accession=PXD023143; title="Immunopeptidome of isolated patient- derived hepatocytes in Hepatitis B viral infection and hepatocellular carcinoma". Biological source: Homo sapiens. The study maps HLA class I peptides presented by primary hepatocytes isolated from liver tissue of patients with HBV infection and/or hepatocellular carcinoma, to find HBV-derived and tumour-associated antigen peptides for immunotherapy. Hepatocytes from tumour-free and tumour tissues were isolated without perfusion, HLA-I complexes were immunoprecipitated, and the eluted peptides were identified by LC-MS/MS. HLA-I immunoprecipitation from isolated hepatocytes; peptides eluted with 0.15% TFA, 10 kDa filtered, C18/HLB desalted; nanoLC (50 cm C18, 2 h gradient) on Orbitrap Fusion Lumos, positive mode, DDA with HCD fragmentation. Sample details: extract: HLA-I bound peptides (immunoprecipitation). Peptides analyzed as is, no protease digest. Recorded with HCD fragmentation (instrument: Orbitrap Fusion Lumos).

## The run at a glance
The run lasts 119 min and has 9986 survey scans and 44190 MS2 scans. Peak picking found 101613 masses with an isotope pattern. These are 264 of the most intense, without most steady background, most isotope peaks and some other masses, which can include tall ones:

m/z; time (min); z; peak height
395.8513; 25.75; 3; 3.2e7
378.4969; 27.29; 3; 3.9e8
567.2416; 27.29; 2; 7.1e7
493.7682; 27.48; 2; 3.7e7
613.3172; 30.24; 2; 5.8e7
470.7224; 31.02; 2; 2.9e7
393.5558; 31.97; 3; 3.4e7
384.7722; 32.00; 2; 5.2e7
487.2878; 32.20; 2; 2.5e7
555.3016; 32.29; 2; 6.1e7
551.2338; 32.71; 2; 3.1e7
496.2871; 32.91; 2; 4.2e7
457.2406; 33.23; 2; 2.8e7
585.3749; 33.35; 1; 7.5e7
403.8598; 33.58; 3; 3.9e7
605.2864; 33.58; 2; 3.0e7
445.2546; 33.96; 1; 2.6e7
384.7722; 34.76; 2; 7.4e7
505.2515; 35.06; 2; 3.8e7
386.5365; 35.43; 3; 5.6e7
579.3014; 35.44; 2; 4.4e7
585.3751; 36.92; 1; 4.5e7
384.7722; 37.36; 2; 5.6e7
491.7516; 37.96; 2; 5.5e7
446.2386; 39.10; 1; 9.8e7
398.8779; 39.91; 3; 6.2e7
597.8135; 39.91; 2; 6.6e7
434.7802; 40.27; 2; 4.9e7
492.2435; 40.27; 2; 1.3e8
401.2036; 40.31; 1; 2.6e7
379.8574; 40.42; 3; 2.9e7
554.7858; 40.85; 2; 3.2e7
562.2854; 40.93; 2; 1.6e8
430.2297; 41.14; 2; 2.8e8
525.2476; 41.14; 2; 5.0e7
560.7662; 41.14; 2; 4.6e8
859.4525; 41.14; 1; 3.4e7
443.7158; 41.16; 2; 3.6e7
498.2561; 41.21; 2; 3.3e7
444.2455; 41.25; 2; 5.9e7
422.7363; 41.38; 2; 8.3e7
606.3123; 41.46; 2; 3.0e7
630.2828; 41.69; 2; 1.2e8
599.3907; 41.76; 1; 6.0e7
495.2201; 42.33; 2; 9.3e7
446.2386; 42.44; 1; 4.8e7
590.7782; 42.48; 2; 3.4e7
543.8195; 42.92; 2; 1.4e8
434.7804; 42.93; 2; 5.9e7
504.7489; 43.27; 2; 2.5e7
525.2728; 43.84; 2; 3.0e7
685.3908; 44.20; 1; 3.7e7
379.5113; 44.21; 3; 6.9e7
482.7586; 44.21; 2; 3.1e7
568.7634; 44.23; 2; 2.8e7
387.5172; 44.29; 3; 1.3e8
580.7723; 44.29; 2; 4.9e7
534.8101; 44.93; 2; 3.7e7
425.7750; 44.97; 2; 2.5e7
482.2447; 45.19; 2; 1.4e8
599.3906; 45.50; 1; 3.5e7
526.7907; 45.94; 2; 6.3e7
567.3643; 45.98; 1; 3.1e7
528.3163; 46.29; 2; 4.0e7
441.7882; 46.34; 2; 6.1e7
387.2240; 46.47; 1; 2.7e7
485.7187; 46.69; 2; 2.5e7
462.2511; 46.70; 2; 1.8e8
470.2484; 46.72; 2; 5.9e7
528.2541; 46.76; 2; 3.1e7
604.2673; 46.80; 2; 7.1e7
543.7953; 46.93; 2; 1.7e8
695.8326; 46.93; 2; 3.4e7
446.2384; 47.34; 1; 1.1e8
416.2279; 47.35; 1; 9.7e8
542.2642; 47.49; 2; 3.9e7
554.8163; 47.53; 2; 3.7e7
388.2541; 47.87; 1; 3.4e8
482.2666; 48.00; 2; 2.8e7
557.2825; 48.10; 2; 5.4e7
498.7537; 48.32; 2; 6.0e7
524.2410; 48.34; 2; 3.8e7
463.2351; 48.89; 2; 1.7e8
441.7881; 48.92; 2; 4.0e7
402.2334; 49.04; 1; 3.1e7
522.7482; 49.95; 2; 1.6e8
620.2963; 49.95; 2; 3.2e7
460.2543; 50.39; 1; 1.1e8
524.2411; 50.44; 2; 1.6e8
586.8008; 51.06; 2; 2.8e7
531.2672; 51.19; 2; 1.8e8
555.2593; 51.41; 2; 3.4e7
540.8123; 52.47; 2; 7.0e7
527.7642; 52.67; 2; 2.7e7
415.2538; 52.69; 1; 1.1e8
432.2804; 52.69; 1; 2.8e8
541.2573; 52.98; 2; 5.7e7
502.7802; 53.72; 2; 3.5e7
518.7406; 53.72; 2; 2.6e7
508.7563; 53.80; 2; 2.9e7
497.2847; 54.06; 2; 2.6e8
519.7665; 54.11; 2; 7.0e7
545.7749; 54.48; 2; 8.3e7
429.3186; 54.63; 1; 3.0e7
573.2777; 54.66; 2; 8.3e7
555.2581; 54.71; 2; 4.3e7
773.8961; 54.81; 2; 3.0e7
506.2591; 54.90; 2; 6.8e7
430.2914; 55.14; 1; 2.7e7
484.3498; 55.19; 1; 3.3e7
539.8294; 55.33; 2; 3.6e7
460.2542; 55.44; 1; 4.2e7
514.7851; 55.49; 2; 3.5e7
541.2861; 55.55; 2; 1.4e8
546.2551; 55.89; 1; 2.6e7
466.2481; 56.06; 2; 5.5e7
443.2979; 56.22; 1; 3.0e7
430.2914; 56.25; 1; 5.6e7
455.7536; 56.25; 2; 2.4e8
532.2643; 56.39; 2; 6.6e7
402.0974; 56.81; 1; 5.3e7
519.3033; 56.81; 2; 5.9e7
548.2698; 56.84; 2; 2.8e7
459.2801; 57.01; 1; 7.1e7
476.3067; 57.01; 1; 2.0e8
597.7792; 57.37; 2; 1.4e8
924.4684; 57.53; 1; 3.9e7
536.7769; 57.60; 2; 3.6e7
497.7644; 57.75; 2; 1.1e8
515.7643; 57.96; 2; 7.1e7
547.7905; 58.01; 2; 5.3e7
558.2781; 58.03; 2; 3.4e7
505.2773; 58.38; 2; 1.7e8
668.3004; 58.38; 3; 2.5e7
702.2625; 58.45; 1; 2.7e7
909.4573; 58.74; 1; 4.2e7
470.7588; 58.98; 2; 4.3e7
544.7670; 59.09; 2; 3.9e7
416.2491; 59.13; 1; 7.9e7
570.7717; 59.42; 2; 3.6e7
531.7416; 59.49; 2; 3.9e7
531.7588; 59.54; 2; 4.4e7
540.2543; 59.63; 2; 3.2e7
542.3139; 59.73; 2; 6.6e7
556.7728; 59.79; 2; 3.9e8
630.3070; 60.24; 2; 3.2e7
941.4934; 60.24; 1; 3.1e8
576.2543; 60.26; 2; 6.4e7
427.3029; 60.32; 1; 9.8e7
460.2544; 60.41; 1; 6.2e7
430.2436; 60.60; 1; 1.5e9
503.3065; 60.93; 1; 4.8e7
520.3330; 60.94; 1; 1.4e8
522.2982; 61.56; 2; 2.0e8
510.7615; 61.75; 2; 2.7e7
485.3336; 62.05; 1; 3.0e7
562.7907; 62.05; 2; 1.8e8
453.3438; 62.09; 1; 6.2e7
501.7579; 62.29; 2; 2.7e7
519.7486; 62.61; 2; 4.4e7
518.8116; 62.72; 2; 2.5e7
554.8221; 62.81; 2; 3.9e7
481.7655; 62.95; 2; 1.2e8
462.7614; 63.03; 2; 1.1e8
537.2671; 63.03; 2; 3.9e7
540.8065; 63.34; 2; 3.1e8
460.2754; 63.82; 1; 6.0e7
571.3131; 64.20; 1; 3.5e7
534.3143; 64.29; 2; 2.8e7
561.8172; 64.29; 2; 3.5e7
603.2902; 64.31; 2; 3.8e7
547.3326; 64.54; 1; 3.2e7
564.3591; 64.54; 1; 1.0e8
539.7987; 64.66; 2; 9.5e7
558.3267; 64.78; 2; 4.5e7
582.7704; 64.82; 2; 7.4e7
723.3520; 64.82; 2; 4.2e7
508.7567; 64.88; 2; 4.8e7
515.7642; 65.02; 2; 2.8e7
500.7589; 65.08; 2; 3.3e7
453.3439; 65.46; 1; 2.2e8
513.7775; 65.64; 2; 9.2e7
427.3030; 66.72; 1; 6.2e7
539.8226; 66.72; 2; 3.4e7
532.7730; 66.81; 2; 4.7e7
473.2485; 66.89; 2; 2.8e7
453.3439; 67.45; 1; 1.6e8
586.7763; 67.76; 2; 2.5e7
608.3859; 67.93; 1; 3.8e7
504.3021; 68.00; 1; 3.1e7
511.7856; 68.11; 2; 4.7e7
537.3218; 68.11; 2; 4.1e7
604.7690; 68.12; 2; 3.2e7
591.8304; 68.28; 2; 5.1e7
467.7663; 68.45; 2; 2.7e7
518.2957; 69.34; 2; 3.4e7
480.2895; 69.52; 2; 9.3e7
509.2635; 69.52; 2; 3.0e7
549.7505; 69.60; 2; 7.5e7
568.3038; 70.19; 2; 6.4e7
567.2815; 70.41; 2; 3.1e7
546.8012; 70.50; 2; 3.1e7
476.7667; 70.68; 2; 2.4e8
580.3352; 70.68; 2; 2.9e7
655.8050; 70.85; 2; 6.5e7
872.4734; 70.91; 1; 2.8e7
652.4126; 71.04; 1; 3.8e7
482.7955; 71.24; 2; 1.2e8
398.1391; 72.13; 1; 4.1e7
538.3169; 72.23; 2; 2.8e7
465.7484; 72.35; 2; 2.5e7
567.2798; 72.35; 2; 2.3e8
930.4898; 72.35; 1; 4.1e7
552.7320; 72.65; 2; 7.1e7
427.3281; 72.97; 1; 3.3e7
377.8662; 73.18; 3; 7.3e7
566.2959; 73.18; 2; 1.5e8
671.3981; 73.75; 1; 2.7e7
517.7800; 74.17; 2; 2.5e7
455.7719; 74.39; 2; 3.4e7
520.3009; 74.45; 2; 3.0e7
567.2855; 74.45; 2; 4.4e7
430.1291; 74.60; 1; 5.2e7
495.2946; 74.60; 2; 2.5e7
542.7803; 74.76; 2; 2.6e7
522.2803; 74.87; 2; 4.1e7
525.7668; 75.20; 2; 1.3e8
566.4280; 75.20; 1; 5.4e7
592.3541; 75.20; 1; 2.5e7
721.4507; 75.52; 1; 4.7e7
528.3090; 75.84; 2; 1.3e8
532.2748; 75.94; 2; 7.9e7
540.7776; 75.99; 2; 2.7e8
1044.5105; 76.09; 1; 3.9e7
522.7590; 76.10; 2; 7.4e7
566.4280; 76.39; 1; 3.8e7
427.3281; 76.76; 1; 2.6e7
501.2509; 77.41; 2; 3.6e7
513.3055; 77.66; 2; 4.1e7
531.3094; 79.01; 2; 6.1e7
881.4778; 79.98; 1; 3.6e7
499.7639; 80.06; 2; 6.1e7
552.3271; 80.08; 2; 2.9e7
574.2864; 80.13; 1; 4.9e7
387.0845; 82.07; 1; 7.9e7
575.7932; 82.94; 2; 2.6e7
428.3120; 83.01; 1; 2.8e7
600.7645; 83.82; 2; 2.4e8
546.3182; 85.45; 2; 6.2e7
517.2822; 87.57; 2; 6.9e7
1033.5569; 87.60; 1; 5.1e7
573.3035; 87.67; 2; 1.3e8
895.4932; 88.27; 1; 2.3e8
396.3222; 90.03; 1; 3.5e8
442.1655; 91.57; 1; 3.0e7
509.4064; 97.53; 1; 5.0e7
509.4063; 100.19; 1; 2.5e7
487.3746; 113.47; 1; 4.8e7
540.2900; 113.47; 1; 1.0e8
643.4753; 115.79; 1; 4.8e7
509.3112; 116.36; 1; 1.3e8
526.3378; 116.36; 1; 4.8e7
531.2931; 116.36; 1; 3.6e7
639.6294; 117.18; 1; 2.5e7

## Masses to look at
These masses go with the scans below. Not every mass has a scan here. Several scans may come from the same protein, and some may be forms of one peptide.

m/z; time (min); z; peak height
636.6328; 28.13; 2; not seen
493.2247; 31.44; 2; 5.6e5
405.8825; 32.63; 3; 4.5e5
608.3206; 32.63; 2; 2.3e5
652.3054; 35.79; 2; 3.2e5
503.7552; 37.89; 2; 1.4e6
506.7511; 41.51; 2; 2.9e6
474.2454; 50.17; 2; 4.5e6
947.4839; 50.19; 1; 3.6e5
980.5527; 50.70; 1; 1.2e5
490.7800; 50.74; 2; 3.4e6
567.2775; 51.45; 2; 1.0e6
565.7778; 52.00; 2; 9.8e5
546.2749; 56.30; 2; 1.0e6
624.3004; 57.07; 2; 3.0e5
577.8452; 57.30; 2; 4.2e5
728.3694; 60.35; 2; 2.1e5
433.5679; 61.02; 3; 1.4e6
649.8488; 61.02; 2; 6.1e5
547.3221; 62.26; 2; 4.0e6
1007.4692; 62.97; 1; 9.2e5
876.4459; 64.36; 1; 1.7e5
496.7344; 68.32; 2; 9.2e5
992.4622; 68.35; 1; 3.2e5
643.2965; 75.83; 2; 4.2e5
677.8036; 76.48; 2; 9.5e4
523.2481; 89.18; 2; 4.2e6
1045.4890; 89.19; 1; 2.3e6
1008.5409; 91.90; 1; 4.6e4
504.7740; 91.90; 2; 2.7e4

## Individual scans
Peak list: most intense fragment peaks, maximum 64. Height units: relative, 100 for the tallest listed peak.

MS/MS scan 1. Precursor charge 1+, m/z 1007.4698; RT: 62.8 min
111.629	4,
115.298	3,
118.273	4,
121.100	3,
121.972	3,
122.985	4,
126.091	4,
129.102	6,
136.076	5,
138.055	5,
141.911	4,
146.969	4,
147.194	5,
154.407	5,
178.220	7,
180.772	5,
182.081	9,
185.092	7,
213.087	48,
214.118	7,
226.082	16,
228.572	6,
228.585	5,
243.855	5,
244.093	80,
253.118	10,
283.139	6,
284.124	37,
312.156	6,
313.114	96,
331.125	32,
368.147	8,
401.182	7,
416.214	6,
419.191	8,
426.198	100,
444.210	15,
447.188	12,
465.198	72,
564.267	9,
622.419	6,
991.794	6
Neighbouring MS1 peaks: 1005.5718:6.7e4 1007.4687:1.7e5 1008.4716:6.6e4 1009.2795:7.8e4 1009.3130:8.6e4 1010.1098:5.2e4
Candidate: NESLVPDAY [almost certain]
Source protein: Synergin gamma (SYNRG, Q9UMZ2)
Marked peaks: b4-H2O = 426.198, b2 = 244.093, y4 = 465.198, internal PD = 213.087, internal PDA = 284.124, b3 = 331.125, b4 = 444.210, y4-H2O = 447.188, y2 = 253.118, y5 = 564.267, y1 = 182.081, y3 = 368.147, internal PD-CO = 185.092, internal VPD = 312.156, a4 = 416.214, immonium Y = 136.076

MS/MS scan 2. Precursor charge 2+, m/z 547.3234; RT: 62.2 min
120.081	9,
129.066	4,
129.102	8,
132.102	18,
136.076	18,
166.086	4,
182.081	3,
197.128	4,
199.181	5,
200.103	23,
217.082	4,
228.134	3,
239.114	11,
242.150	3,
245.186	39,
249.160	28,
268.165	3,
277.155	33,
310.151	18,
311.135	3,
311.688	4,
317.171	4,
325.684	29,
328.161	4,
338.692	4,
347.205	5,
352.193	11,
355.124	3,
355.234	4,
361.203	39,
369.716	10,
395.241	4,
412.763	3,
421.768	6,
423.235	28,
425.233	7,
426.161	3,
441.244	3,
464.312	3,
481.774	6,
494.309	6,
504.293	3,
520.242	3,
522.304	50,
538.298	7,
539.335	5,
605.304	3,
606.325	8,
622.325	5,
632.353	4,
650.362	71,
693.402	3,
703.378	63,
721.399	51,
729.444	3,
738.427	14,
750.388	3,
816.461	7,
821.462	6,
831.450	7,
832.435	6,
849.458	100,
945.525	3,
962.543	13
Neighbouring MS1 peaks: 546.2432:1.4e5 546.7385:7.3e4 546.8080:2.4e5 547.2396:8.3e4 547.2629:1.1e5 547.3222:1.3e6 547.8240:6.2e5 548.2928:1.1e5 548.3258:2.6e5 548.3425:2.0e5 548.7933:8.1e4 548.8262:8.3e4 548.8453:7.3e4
Candidate: THALVQAQLI [almost certain]
Source protein: Peroxisomal acyl-coenzyme A oxidase 2 (ACOX2, Q99424)
Marked peaks: b8 = 849.458, b6 = 650.362, b7 = 721.399, b5 = 522.304, y2 = 245.186, b7²⁺ = 361.203, b6²⁺ = 325.684, b4 = 423.235, internal QA = 200.103, y1 = 132.102, b3 = 310.151, b9 = 962.543, b2 = 239.114, b8²⁺ = 425.233, b8-H2O = 831.450, b8-NH3 = 832.435, a8 = 821.462, b9²⁺ = 481.774, a5 = 494.309, a4 = 395.241, internal QAQ = 328.161, y3-H2O = 355.234, b6-H2O = 632.353, b6-NH3²⁺ = 317.171, internal QAQL = 441.244, b5-H2O = 504.293, a7 = 693.402, internal VQ = 228.134, internal QL = 242.150

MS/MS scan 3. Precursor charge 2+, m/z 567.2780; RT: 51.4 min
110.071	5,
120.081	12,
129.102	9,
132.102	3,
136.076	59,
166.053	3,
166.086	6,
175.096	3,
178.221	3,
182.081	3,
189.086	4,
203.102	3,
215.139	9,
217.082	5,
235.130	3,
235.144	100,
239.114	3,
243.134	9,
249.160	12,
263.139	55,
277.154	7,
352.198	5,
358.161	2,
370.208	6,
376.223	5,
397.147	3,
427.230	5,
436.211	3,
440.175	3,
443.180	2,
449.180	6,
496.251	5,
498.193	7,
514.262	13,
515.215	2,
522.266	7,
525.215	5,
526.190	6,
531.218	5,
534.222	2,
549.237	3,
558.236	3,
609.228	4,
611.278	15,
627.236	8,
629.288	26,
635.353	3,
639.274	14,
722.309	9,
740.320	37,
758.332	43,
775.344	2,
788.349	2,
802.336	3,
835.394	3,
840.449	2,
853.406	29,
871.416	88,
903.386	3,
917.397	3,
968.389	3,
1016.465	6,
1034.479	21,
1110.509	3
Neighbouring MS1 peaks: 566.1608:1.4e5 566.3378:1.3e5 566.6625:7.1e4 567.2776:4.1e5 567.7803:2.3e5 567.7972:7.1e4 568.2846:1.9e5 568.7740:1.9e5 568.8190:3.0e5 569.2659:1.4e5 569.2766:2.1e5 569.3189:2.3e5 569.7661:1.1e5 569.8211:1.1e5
Candidate: VYLEDSGHTL [almost certain]
Source protein: Peroxiredoxin-4 (PRDX4, Q13162)
Marked peaks: a2 = 235.144, y8 = 871.416, immonium Y = 136.076, b2 = 263.139, y7 = 758.332, y7-H2O = 740.320, y8-H2O = 853.406, y6 = 629.288, y9 = 1034.479, y6-H2O = 611.278, y5 = 514.262, internal YL-CO = 249.160, y2-H2O = 215.139, internal LE = 243.134, internal YL = 277.154, y9-H2O = 1016.465, y3 = 370.208, y3-H2O = 352.198, immonium H = 110.071, b3 = 376.223, y4 = 427.230, y5-H2O = 496.251, internal DSGH = 397.147, internal HT = 239.114, y1 = 132.102, y8²⁺ = 436.211, internal LED = 358.161

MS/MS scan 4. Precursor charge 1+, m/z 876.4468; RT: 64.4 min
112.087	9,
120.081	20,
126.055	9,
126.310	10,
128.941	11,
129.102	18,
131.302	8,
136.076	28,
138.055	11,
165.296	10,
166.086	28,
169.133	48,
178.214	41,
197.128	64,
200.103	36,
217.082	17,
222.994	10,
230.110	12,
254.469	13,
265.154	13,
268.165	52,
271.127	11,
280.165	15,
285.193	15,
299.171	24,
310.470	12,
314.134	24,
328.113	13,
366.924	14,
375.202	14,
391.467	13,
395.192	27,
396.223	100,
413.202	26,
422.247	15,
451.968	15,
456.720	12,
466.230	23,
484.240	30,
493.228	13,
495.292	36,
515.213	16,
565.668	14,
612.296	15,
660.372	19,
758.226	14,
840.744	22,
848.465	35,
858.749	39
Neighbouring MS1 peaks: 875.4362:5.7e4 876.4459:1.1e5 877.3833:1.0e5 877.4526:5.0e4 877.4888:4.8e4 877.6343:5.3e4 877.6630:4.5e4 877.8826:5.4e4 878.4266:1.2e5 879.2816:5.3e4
Candidate: SEPVAQVF [almost certain]
Source protein: Long-chain-fatty-acid--CoA ligase 1 (ACSL1, P33121)
Marked peaks: internal PVAQ = 396.223, internal PVA = 268.165, internal PVAQV = 495.292, b5 = 484.240, y1 = 166.086, b4-H2O = 395.192, b4 = 413.202, internal VAQ = 299.171, b3 = 314.134, b5-H2O = 466.230, immonium F = 120.081, y6 = 660.372, b2 = 217.082, b6 = 612.296, y3-H2O = 375.202, y2 = 265.154

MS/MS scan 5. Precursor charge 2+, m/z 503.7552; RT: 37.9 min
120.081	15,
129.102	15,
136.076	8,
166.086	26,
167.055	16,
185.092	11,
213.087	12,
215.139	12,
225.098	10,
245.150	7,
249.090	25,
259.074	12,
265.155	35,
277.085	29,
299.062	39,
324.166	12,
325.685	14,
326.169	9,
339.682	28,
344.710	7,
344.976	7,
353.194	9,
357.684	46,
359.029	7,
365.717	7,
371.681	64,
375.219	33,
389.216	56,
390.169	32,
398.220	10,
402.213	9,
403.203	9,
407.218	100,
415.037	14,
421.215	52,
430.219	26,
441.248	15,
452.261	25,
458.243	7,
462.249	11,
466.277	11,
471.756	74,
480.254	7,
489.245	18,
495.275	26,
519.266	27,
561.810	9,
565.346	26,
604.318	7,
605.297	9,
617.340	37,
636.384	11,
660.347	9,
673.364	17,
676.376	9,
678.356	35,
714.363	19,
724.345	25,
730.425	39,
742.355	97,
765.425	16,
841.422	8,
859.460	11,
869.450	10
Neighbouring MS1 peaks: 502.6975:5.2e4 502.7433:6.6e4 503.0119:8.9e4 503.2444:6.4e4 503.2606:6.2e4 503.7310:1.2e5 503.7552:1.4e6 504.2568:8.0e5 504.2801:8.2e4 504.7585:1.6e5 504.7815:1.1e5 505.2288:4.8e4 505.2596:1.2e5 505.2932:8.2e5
Candidate: M(ox)EIKSHVF [almost certain]
Source protein: Serine/threonine-protein kinase Sgk1 (SGK1, O00141)
Marked peaks: b6 = 742.355, precursor-CH4SO²⁺ = 471.756, b6²⁺ = 371.681, b7²⁺ = 421.215, y6 = 730.425, y5 = 617.340, y2 = 265.155, b6-CH4SO = 678.356, b3 = 390.169, b2 = 277.085, y1 = 166.086, a2 = 249.090, internal KSHV = 452.261, b6-H2O = 724.345, a6 = 714.363, y4 = 489.245, immonium F = 120.081, b2-H2O = 259.074, internal SHV = 324.166, b2-CH4SO = 213.087, internal IKSH = 466.277, y7 = 859.460, y3 = 402.213, b3-CH4SO = 326.169, internal KSH = 353.194, b5 = 605.297, b7 = 841.422, y6²⁺ = 365.717

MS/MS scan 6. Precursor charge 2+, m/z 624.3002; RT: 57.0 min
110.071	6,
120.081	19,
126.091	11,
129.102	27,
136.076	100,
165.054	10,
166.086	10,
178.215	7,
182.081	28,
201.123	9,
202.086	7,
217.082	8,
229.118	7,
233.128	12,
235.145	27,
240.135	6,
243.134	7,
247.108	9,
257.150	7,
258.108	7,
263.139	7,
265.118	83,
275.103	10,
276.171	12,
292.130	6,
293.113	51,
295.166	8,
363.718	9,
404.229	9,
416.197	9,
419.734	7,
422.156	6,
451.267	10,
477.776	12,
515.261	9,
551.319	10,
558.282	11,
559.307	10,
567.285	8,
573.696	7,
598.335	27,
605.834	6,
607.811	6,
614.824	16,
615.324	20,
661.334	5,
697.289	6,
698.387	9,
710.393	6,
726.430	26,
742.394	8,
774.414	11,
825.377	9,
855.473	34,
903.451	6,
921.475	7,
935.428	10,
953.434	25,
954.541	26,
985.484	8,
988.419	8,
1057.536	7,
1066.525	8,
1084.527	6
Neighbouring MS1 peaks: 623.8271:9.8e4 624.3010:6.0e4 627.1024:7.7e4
Candidate: YEEQFKQLY [almost certain]
Source protein: AT-rich interactive domain-containing protein 3A (ARID3A, Q99856) (or a close relative)
Marked peaks: immonium Y = 136.076, a2 = 265.118, b2 = 293.113, y1 = 182.081, b7 = 953.434, immonium F = 120.081, internal FK = 276.171, y4 = 551.319, b7-H2O = 935.428, b2-H2O = 275.103, b6 = 825.377, y5 = 698.387, internal QFK = 404.229, b8 = 1066.525, y2 = 295.166, internal EQ = 258.108, y8 = 1084.527, b3 = 422.156, b5 = 697.289
Apparently also in the isolation window: EYVEKFYRI/2 at m/z 623.83, with y3 = 451.267, y4 = 598.335, y5 = 726.430, y6 = 855.473, y7 = 954.541

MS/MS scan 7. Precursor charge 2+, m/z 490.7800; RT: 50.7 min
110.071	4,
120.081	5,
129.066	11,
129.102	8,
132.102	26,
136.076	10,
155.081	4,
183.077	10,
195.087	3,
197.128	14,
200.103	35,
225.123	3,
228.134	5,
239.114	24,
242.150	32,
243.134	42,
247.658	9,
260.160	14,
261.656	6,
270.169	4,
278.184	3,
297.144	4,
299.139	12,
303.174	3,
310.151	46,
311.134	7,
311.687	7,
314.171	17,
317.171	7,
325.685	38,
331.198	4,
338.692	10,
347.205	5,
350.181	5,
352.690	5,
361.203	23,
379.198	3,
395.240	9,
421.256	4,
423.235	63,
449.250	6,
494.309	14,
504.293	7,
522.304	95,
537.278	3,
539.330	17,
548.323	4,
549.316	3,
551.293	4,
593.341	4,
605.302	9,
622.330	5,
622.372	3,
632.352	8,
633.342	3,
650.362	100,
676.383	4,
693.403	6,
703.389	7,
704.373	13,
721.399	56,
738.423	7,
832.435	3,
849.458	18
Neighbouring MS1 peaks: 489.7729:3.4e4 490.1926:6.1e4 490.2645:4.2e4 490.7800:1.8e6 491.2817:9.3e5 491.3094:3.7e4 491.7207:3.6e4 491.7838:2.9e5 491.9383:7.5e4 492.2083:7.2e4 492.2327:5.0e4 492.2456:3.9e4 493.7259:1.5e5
Against scan 2, the neutral mass is about 113.09 Da lighter. Shared peaks include that scan's b4, b5, b6, b6²⁺, b7, b7²⁺, b8 and y1.
Candidate: THALVQAQL [almost certain]
Source protein: Peroxisomal acyl-coenzyme A oxidase 2 (ACOX2, Q99424)
Marked peaks: b6 = 650.362, b5 = 522.304, b4 = 423.235, b7 = 721.399, b3 = 310.151, y2-NH3 = 243.134, b6²⁺ = 325.685, internal QA = 200.103, y2-H2O = 242.150, y1 = 132.102, b2 = 239.114, b7²⁺ = 361.203, b8 = 849.458, y3-NH3 = 314.171, a5 = 494.309, y2 = 260.160, b7-NH3 = 704.373, a4 = 395.240, b6-H2O = 632.352, b7-H2O = 703.389, b5-H2O = 504.293, b6-NH3²⁺ = 317.171, b5²⁺ = 261.656, a7 = 693.403, b7-NH3²⁺ = 352.690, internal VQ = 228.134, immonium H = 110.071, y3 = 331.198, internal HALV = 421.256, b8-NH3 = 832.435, a6 = 622.372, b6-NH3 = 633.342

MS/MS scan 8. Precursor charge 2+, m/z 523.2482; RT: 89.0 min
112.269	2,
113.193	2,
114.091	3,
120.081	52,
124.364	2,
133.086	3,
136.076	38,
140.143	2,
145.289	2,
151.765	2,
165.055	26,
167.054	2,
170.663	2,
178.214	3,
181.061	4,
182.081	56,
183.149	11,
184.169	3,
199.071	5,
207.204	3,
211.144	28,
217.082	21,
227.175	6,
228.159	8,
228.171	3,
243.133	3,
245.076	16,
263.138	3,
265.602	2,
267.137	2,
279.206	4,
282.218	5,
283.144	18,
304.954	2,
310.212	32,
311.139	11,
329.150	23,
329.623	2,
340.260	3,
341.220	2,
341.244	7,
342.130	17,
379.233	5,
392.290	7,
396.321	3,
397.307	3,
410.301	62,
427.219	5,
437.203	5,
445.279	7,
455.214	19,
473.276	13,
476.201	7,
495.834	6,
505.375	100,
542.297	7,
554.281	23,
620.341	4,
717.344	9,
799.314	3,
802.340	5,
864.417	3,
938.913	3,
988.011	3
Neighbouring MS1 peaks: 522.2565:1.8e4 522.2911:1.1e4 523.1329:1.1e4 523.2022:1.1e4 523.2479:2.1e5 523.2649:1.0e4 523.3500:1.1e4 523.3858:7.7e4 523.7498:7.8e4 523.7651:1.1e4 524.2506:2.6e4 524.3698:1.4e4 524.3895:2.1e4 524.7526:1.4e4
Candidate: DEPLVYFY [almost certain]
Source protein: Long-chain-fatty-acid--CoA ligase 1 (ACSL1, P33121)
Marked peaks: y1 = 182.081, immonium F = 120.081, immonium Y = 136.076, internal PLV = 310.212, b5 = 554.281, y2 = 329.150, a2 = 217.082, b4 = 455.214, b3 = 342.130, b2 = 245.076, internal PLVY = 473.276, y2-H2O = 311.139, b6 = 717.344, a4 = 427.219, b4-H2O = 437.203, internal PLVYF = 620.341, b7 = 864.417

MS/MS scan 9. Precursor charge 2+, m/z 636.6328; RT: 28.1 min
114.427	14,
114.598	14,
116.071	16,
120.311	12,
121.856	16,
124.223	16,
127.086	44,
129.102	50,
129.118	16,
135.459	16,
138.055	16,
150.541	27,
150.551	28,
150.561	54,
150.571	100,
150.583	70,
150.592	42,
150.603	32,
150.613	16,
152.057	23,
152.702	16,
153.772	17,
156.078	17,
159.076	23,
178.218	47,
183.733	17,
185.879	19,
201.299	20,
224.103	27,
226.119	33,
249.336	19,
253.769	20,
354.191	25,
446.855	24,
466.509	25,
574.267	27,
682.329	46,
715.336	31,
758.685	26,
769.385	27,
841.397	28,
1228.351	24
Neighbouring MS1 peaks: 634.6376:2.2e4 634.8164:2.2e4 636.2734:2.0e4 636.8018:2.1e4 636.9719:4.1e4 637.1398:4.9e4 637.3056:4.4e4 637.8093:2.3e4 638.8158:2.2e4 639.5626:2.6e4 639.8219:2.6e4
Candidate: not identified

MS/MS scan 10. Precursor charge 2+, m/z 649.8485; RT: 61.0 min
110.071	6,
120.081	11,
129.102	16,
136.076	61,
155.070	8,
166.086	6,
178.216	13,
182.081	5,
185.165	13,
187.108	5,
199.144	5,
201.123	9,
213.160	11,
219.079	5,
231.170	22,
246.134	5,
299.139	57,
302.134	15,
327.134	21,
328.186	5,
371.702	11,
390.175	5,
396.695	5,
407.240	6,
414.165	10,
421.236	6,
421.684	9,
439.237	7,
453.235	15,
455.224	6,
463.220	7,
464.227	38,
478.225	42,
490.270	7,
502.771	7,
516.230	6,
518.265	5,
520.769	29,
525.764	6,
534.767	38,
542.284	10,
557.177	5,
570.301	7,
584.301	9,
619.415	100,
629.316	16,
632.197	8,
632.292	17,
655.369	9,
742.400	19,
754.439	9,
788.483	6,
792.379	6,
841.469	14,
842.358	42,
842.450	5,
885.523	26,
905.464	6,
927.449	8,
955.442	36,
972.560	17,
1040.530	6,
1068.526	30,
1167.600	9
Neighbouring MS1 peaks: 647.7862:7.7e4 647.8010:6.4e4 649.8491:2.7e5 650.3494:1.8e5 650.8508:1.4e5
Candidate: YYSPHGHILVL [almost certain]
Source protein: Eukaryotic translation initiation factor 2A (EIF2A, Q9BY44)
Marked peaks: immonium Y = 136.076, a2 = 299.139, b8²⁺ = 478.225, b7 = 842.358, b9²⁺ = 534.767, b8 = 955.442, b9 = 1068.526, y8 = 885.523, y2 = 231.170, b2 = 327.134, y9 = 972.560, y2-H2O = 213.160, internal PHGHI = 542.284, b3 = 414.165, b10 = 1167.600, b7²⁺ = 421.684, b10²⁺ = 584.301, internal PHGHIL = 655.369, a8 = 927.449, immonium H = 110.071, a9 = 1040.530, y7 = 788.483, b9-H2O²⁺ = 525.764

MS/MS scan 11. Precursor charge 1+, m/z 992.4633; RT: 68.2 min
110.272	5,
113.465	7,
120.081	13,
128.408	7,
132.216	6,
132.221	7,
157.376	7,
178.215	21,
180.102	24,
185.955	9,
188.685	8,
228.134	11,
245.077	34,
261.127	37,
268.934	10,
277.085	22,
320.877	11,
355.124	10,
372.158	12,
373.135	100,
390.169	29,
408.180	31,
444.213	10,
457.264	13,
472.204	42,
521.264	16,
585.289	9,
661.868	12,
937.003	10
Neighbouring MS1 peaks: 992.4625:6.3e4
Candidate: DEQVLM(ox)EL [almost certain]
Source protein: Transcription initiation factor IIA subunit 1 (GTF2A1, P52655)
Marked peaks: b3 = 373.135, b4 = 472.204, internal LM(ox) = 261.127, b2 = 245.077, y3 = 408.180, y3-H2O = 390.169, internal M(ox)E = 277.085, y4 = 521.264, y4-CH4SO = 457.264, internal QV = 228.134, b5 = 585.289

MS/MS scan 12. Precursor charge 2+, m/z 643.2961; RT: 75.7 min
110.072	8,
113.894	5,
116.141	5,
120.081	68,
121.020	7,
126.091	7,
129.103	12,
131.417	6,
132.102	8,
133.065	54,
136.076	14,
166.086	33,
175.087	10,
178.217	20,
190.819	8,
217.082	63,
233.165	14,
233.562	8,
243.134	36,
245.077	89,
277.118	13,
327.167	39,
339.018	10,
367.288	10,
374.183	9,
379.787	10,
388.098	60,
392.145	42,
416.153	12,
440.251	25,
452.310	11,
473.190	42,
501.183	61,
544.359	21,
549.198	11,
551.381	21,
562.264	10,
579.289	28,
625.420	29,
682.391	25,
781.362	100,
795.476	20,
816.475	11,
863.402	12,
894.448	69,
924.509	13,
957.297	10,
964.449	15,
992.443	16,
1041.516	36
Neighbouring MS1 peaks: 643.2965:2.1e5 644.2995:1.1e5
Candidate: unassigned

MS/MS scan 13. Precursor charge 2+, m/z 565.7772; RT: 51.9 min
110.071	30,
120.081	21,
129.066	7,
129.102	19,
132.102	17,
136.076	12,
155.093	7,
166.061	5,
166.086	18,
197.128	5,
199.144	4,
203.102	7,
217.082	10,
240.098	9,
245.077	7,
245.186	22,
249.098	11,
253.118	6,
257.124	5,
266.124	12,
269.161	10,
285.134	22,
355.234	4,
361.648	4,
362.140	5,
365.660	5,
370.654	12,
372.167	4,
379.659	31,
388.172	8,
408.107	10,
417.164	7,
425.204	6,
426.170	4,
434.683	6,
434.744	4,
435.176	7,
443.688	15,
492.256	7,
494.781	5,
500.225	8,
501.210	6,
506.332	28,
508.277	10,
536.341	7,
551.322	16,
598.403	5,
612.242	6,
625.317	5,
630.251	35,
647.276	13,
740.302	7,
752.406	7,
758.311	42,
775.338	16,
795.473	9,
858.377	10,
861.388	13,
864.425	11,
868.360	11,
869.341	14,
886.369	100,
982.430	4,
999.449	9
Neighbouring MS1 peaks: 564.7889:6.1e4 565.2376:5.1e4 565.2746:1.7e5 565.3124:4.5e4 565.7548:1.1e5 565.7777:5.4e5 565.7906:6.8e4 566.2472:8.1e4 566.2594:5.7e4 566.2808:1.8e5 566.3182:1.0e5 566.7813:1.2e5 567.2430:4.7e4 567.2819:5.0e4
Candidate: FHSEEQQLL [almost certain]
Source protein: Transcription initiation factor IIA subunit 1 (GTF2A1, P52655)
Marked peaks: b7 = 886.369, b6 = 758.311, b5 = 630.251, b6²⁺ = 379.659, immonium H = 110.071, b2 = 285.134, y2 = 245.186, immonium F = 120.081, y1 = 132.102, b7²⁺ = 443.688, b7-NH3 = 869.341, b6-H2O²⁺ = 370.654, b7-H2O = 868.360, a7 = 858.377, internal SE = 217.082, b8 = 999.449, b8²⁺ = 500.225, b6-H2O = 740.302, b7-NH3²⁺ = 435.176, b7-H2O²⁺ = 434.683, b4 = 501.210, b5-H2O = 612.242, internal QQ = 257.124, b8-NH3 = 982.430, y3-H2O = 355.234, b3 = 372.167

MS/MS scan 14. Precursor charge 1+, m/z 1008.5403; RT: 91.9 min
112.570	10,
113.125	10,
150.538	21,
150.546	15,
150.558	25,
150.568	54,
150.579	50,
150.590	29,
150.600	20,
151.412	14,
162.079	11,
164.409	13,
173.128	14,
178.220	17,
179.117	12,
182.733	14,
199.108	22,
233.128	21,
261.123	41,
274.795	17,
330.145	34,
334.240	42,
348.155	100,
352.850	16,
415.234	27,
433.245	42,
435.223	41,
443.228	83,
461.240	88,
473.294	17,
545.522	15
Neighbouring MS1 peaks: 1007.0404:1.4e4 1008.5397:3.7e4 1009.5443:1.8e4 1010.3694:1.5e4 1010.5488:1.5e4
Candidate: PYSLIPTAF [highly likely]
Source protein: Ectoderm-neural cortex protein 1 (ENC1, O14682) (or a close relative)
Marked peaks: b3 = 348.155, b4 = 461.240, b4-H2O = 443.228, a4 = 433.245, b2 = 261.123, y4 = 435.223, internal PT = 199.108, a2 = 233.128

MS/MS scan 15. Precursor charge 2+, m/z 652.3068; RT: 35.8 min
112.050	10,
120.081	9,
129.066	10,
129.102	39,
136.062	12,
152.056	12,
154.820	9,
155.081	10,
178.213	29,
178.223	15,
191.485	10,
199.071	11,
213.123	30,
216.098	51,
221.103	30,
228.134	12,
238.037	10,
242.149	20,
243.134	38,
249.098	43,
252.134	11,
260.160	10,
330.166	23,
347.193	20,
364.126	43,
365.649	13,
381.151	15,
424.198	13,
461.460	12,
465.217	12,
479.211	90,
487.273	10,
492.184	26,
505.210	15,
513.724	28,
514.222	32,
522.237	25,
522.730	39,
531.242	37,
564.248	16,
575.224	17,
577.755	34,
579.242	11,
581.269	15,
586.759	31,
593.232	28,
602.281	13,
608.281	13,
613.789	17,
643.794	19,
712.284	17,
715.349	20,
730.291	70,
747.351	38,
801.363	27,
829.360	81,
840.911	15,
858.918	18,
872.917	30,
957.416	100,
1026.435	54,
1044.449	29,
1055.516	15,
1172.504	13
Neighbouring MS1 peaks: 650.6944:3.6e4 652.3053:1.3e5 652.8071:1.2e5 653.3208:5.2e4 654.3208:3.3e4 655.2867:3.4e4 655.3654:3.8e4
Candidate: (pyro)-QHDQTHVQSQL [almost certain]
Source protein: Centrosomal protein of 57 kDa (CEP57, Q86XR8)
Marked peaks: b8 = 957.416, b8²⁺ = 479.211, b7 = 829.360, b6 = 730.291, b9-H2O = 1026.435, internal QS = 216.098, b3 = 364.126, b2 = 249.098, b9²⁺ = 522.730, y2-NH3 = 243.134, b10-H2O²⁺ = 577.755, b9-H2O²⁺ 13C = 514.222, b10²⁺ = 586.759, a2 = 221.103, b9 = 1044.449, b9-H2O²⁺ = 513.724, b5 = 593.232, a7 = 801.363, b4 = 492.184, y3-NH3 = 330.166, y2-H2O = 242.149, y3 = 347.193, precursor-NH3²⁺ = 643.794, b6-H2O = 712.284, b5-H2O = 575.224, y9 = 1055.516, internal HDQ = 381.151, b10 = 1172.504, b6²⁺ = 365.649, internal VQ = 228.134, y2 = 260.160

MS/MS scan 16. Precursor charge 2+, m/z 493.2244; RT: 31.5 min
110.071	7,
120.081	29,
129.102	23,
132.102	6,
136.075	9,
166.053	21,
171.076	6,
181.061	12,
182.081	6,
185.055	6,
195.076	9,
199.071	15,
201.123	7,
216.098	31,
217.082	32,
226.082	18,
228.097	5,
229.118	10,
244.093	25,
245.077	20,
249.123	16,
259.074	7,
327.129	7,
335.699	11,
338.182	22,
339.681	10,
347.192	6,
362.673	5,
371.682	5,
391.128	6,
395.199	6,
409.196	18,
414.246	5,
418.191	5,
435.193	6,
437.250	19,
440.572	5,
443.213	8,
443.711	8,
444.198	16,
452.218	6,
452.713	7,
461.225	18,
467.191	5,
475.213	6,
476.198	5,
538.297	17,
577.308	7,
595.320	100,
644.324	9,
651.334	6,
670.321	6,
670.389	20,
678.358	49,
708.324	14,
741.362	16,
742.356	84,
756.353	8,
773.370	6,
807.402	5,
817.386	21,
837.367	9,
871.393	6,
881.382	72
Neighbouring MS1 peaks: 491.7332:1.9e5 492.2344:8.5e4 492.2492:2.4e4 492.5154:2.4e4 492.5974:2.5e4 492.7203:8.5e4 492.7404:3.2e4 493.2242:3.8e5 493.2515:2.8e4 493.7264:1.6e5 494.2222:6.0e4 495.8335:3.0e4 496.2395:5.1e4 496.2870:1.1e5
Candidate: NEM(ox)GTVRY [almost certain]
Source protein: CAP-Gly domain-containing linker protein 4 (CLIP4, Q8N3C7)
Marked peaks: y5 = 595.320, y6 = 742.356, y6-CH4SO = 678.358, a2 = 216.098, b2 = 244.093, y2 = 338.182, y3 = 437.250, b2-H2O = 226.082, precursor-CH4SO²⁺ = 461.225, y4 = 538.297, y6-CH4SO²⁺ = 339.681, immonium Y = 136.075, y5-H2O = 577.308, b3-CH4SO = 327.129, b3 = 391.128, y7 = 871.393, y1 = 182.081, internal GTVR = 414.246, y6²⁺ = 371.682, y6-H2O²⁺ = 362.673, y7-CH4SO = 807.402

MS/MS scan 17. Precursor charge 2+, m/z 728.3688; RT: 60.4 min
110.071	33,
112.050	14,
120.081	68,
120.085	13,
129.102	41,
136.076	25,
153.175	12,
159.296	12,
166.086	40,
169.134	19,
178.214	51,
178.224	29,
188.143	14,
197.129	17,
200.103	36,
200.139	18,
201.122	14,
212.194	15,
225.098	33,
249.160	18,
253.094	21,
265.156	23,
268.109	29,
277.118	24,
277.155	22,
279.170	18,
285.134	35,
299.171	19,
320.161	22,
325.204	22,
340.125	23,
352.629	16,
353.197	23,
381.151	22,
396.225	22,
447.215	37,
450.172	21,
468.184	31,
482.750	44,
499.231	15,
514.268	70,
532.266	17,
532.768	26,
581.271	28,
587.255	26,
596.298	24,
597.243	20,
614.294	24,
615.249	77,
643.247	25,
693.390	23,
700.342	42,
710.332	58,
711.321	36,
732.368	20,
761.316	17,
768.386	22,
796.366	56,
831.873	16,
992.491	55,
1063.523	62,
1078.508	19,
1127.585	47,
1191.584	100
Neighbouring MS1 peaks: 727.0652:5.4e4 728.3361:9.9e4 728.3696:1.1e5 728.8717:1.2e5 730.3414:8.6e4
Compared with scan 4, this peptide measures about 579.28 Da heavier. The peaks in common include that scan's y1 and y2. Moved by the same mass: that scan's b2 to 796.366 (b6 here), b4 to 992.491 (b8 here), b5 to 1063.523 (b9 here), b6 to 1191.584 (b10 here).
Candidate: IYM(ox)RSEPVAQVF [almost certain]
Source protein: Long-chain-fatty-acid--CoA ligase 1 (ACSL1, P33121)
Marked peaks: b10 = 1191.584, immonium F = 120.081, b9 = 1063.523, b6 = 796.366, b8 = 992.491, b10-CH4SO = 1127.585, y1 = 166.086, b7²⁺ = 447.215, immonium Y = 136.076, b10²⁺ = 596.298, y2 = 265.156, b2 = 277.155, internal PVAQ = 396.225, b6-CH4SO = 732.368, internal VAQ = 299.171, a2 = 249.160, b9²⁺ = 532.266

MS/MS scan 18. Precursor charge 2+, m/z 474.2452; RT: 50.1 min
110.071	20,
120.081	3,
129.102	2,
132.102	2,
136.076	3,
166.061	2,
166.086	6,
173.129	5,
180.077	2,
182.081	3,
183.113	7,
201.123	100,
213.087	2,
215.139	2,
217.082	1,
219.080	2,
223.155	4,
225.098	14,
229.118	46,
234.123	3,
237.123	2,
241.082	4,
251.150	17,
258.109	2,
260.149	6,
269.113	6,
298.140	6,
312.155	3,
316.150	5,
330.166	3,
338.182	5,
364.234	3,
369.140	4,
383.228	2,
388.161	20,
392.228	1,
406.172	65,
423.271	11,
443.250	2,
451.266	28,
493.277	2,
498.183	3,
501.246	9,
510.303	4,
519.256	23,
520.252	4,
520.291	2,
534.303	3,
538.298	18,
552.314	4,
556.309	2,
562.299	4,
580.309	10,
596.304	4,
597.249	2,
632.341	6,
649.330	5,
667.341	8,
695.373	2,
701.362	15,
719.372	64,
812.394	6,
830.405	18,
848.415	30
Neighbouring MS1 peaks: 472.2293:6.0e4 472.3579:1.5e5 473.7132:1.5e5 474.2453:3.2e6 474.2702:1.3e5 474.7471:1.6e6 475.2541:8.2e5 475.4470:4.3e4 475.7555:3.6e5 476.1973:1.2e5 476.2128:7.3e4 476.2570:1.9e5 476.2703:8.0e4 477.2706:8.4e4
Candidate: VESIIHSY [almost certain]
Source protein: Peroxisomal acyl-coenzyme A oxidase 2 (ACOX2, Q99424)
Marked peaks: a2 = 201.123, y3 = 406.172, y6 = 719.372, b2 = 229.118, y7 = 848.415, internal SIIH = 451.266, y4 = 519.256, immonium H = 110.071, y3-H2O = 388.161, y7-H2O = 830.405, internal IH = 251.150, y6-H2O = 701.362, internal HS = 225.098, y4-H2O = 501.246, y5 = 632.341, y2 = 269.113, b3-H2O = 298.140, b3 = 316.150, internal IHS = 338.182, internal IH-CO = 223.155, y1 = 182.081, immonium Y = 136.076, internal IIH = 364.234, internal ESI-H2O = 312.155, internal ESI = 330.166, internal ESII = 443.250, internal ES = 217.082

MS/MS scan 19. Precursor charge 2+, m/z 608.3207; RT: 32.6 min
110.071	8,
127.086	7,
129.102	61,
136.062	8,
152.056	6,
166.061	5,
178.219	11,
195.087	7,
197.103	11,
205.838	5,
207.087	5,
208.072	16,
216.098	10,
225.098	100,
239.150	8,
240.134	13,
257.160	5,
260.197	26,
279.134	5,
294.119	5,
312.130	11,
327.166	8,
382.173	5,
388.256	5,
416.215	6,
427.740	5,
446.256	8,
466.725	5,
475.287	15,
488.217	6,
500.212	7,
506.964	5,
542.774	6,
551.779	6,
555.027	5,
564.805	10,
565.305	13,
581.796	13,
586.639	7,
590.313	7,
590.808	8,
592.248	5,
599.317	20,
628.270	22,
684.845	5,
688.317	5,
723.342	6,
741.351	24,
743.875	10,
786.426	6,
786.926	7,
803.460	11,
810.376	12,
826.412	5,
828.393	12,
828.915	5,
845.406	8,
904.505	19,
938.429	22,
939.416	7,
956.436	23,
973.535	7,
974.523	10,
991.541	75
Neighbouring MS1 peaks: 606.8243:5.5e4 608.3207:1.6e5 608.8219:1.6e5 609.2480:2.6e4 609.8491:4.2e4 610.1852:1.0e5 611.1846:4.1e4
Candidate: SHSTSQLSQKL [almost certain]
Source protein: WD repeat-containing protein 37 (WDR37, Q9Y2I8)
Marked peaks: b2 = 225.098, y9 = 991.541, y2 = 260.197, b7 = 741.351, b9 = 956.436, b9-H2O = 938.429, b6 = 628.270, precursor-H2O²⁺ = 599.317, y8 = 904.505, y4 = 475.287, y10²⁺ 13C = 565.305, b8-H2O = 810.376, b8 = 828.393, y7 = 803.460, b3 = 312.130, a2 = 197.103, y10²⁺ = 564.805, y9-NH3 = 974.523, internal SQ = 216.098, immonium H = 110.071, b5 = 500.212, b9-NH3 = 939.416, y9-H2O = 973.535, y7-NH3 = 786.426, internal SQLS = 416.215, b10²⁺ = 542.774, b7-H2O = 723.342, b2-H2O = 207.087, y3 = 388.256, internal QK = 257.160, b3-H2O = 294.119

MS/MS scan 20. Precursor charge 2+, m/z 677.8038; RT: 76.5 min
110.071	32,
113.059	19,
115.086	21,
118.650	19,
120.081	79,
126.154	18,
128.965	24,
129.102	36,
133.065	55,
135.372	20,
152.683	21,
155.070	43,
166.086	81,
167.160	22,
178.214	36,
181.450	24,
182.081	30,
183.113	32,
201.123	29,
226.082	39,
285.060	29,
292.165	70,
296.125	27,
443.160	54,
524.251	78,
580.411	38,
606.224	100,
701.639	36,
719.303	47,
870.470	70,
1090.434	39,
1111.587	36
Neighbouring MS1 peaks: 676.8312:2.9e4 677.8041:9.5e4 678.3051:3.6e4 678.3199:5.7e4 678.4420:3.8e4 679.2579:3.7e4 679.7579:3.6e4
Candidate: unassigned

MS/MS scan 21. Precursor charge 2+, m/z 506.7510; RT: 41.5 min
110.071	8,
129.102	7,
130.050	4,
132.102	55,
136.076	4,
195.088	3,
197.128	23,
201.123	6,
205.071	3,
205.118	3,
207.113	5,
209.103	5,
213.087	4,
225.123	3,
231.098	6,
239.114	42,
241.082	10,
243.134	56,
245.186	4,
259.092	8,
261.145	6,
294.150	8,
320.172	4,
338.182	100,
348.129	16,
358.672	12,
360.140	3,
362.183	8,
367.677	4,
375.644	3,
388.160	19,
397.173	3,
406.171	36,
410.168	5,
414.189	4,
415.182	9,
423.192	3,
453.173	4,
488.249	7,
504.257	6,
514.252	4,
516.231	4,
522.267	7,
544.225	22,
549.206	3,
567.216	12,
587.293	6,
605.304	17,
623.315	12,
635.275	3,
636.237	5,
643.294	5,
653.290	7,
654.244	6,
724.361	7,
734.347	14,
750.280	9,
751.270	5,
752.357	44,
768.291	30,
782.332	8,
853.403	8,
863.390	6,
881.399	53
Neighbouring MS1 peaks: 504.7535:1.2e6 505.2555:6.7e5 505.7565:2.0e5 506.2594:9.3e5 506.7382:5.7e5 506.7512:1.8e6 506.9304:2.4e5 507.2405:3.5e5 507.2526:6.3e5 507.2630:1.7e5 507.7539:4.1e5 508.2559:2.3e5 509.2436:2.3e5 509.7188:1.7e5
Candidate: THVPSTEEI [almost certain]
Source protein: Pre-mRNA-splicing factor SYF2 (SYF2, O95926)
Marked peaks: b3 = 338.182, y2-H2O = 243.134, y1 = 132.102, b8 = 881.399, b7 = 752.357, b2 = 239.114, internal VP = 197.128, internal PSTEE = 544.225, b6-H2O = 605.304, b7-H2O = 734.347, b6 = 623.315, internal EE-H2O = 241.082, internal PSTE = 415.182, immonium H = 110.071, internal EE = 259.092, a8 = 853.403, a7 = 724.361, b5 = 522.267, y2 = 261.145, internal TE = 231.098, b8-H2O = 863.390, b5-H2O = 504.257, b3-H2O = 320.172, b7-H2O²⁺ = 367.677, internal TE-H2O = 213.087, internal TEE = 360.140

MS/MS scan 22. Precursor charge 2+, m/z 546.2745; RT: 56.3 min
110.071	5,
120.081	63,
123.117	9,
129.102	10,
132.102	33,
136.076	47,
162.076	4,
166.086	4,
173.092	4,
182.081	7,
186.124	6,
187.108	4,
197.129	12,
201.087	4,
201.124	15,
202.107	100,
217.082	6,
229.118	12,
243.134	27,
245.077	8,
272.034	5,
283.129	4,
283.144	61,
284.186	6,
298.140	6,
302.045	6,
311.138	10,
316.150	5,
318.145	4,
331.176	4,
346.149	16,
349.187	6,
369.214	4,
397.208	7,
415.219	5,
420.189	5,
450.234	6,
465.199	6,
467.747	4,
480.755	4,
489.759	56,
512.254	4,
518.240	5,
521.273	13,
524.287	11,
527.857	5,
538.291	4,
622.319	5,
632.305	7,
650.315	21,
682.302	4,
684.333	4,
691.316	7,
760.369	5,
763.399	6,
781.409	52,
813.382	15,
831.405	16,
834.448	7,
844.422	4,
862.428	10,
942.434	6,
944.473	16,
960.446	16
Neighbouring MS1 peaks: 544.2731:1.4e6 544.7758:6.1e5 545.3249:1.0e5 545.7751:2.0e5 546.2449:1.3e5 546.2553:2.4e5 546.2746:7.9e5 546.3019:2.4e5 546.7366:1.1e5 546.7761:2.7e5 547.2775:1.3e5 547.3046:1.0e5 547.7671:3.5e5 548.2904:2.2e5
Candidate: FYGKYTAEI [almost certain]
Source protein: Pre-mRNA-splicing factor SYF2 (SYF2, O95926)
Marked peaks: immonium F = 120.081, a2 = 283.144, y7 = 781.409, immonium Y = 136.076, y1 = 132.102, y2-H2O = 243.134, y8 = 944.473, b8 = 960.446, b7 = 831.405, b2 = 311.138, internal GK = 186.124, internal YGK = 349.187, internal GKYT = 450.234, internal YTAE = 465.199, b8-H2O = 942.434, y7-H2O = 763.399, b6 = 760.369, y4-H2O = 415.219, internal TA = 173.092, internal AE = 201.087, internal YGKY = 512.254

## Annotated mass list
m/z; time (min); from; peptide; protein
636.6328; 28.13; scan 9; unassigned; -
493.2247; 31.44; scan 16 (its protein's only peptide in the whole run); NEM(ox)GTVRY; CLIP4 (rests on one peptide)
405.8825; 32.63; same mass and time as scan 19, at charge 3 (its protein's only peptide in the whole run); SHSTSQLSQKL; WDR37 (rests on one peptide)
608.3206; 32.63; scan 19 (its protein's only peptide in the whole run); SHSTSQLSQKL; WDR37 (rests on one peptide)
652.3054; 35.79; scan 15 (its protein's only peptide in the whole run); (pyro)-QHDQTHVQSQL; CEP57 (rests on one peptide)
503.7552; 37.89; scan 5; M(ox)EIKSHVF; SGK1
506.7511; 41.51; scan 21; THVPSTEEI; SYF2
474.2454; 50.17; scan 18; VESIIHSY; ACOX2
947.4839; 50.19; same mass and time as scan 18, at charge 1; VESIIHSY; ACOX2
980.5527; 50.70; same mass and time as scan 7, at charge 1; THALVQAQL; ACOX2
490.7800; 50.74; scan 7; THALVQAQL; ACOX2
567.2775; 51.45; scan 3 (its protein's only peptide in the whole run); VYLEDSGHTL; PRDX4 (rests on one peptide)
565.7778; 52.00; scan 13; FHSEEQQLL; GTF2A1
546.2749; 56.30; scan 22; FYGKYTAEI; SYF2
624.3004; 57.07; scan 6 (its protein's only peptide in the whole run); YEEQFKQLY; ARID3A (or a close relative) (rests on one peptide)
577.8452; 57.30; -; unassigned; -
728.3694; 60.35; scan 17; IYM(ox)RSEPVAQVF; ACSL1
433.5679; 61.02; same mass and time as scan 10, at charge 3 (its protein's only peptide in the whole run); YYSPHGHILVL; EIF2A (rests on one peptide)
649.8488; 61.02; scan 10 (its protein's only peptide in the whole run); YYSPHGHILVL; EIF2A (rests on one peptide)
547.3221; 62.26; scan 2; THALVQAQLI; ACOX2
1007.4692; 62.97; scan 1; NESLVPDAY; SYNRG
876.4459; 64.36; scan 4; SEPVAQVF; ACSL1
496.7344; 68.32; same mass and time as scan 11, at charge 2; DEQVLM(ox)EL; GTF2A1
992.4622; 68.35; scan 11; DEQVLM(ox)EL; GTF2A1
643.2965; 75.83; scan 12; unassigned; -
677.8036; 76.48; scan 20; unassigned; -
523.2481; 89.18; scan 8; DEPLVYFY; ACSL1
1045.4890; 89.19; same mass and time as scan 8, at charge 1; DEPLVYFY; ACSL1
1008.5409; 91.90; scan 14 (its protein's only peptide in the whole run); PYSLIPTAF; ENC1 (or a close relative) (rests on one peptide)
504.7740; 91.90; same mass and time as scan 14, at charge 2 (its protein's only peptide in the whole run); PYSLIPTAF; ENC1 (or a close relative) (rests on one peptide)

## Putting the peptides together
- Scans 2, 7 and 18: 3 peptides of Peroxisomal acyl-coenzyme A oxidase 2 (ACOX2, Q99424). These scans cover residues 53-60 and 200-209 of its 681 residues.
- Scans 4, 8 and 17: 3 peptides of Long-chain-fatty-acid--CoA ligase 1 (ACSL1, P33121). These scans cover residues 79-86 and 576-587 of its 698 residues.
- Scans 11 and 13: 2 peptides of Transcription initiation factor IIA subunit 1 (GTF2A1, P52655). These scans cover residues 35-42 and 59-67 of its 376 residues.
- Scans 21 and 22: 2 peptides of Pre-mRNA-splicing factor SYF2 (SYF2, O95926). These scans cover residues 171-179 and 225-233 of its 243 residues.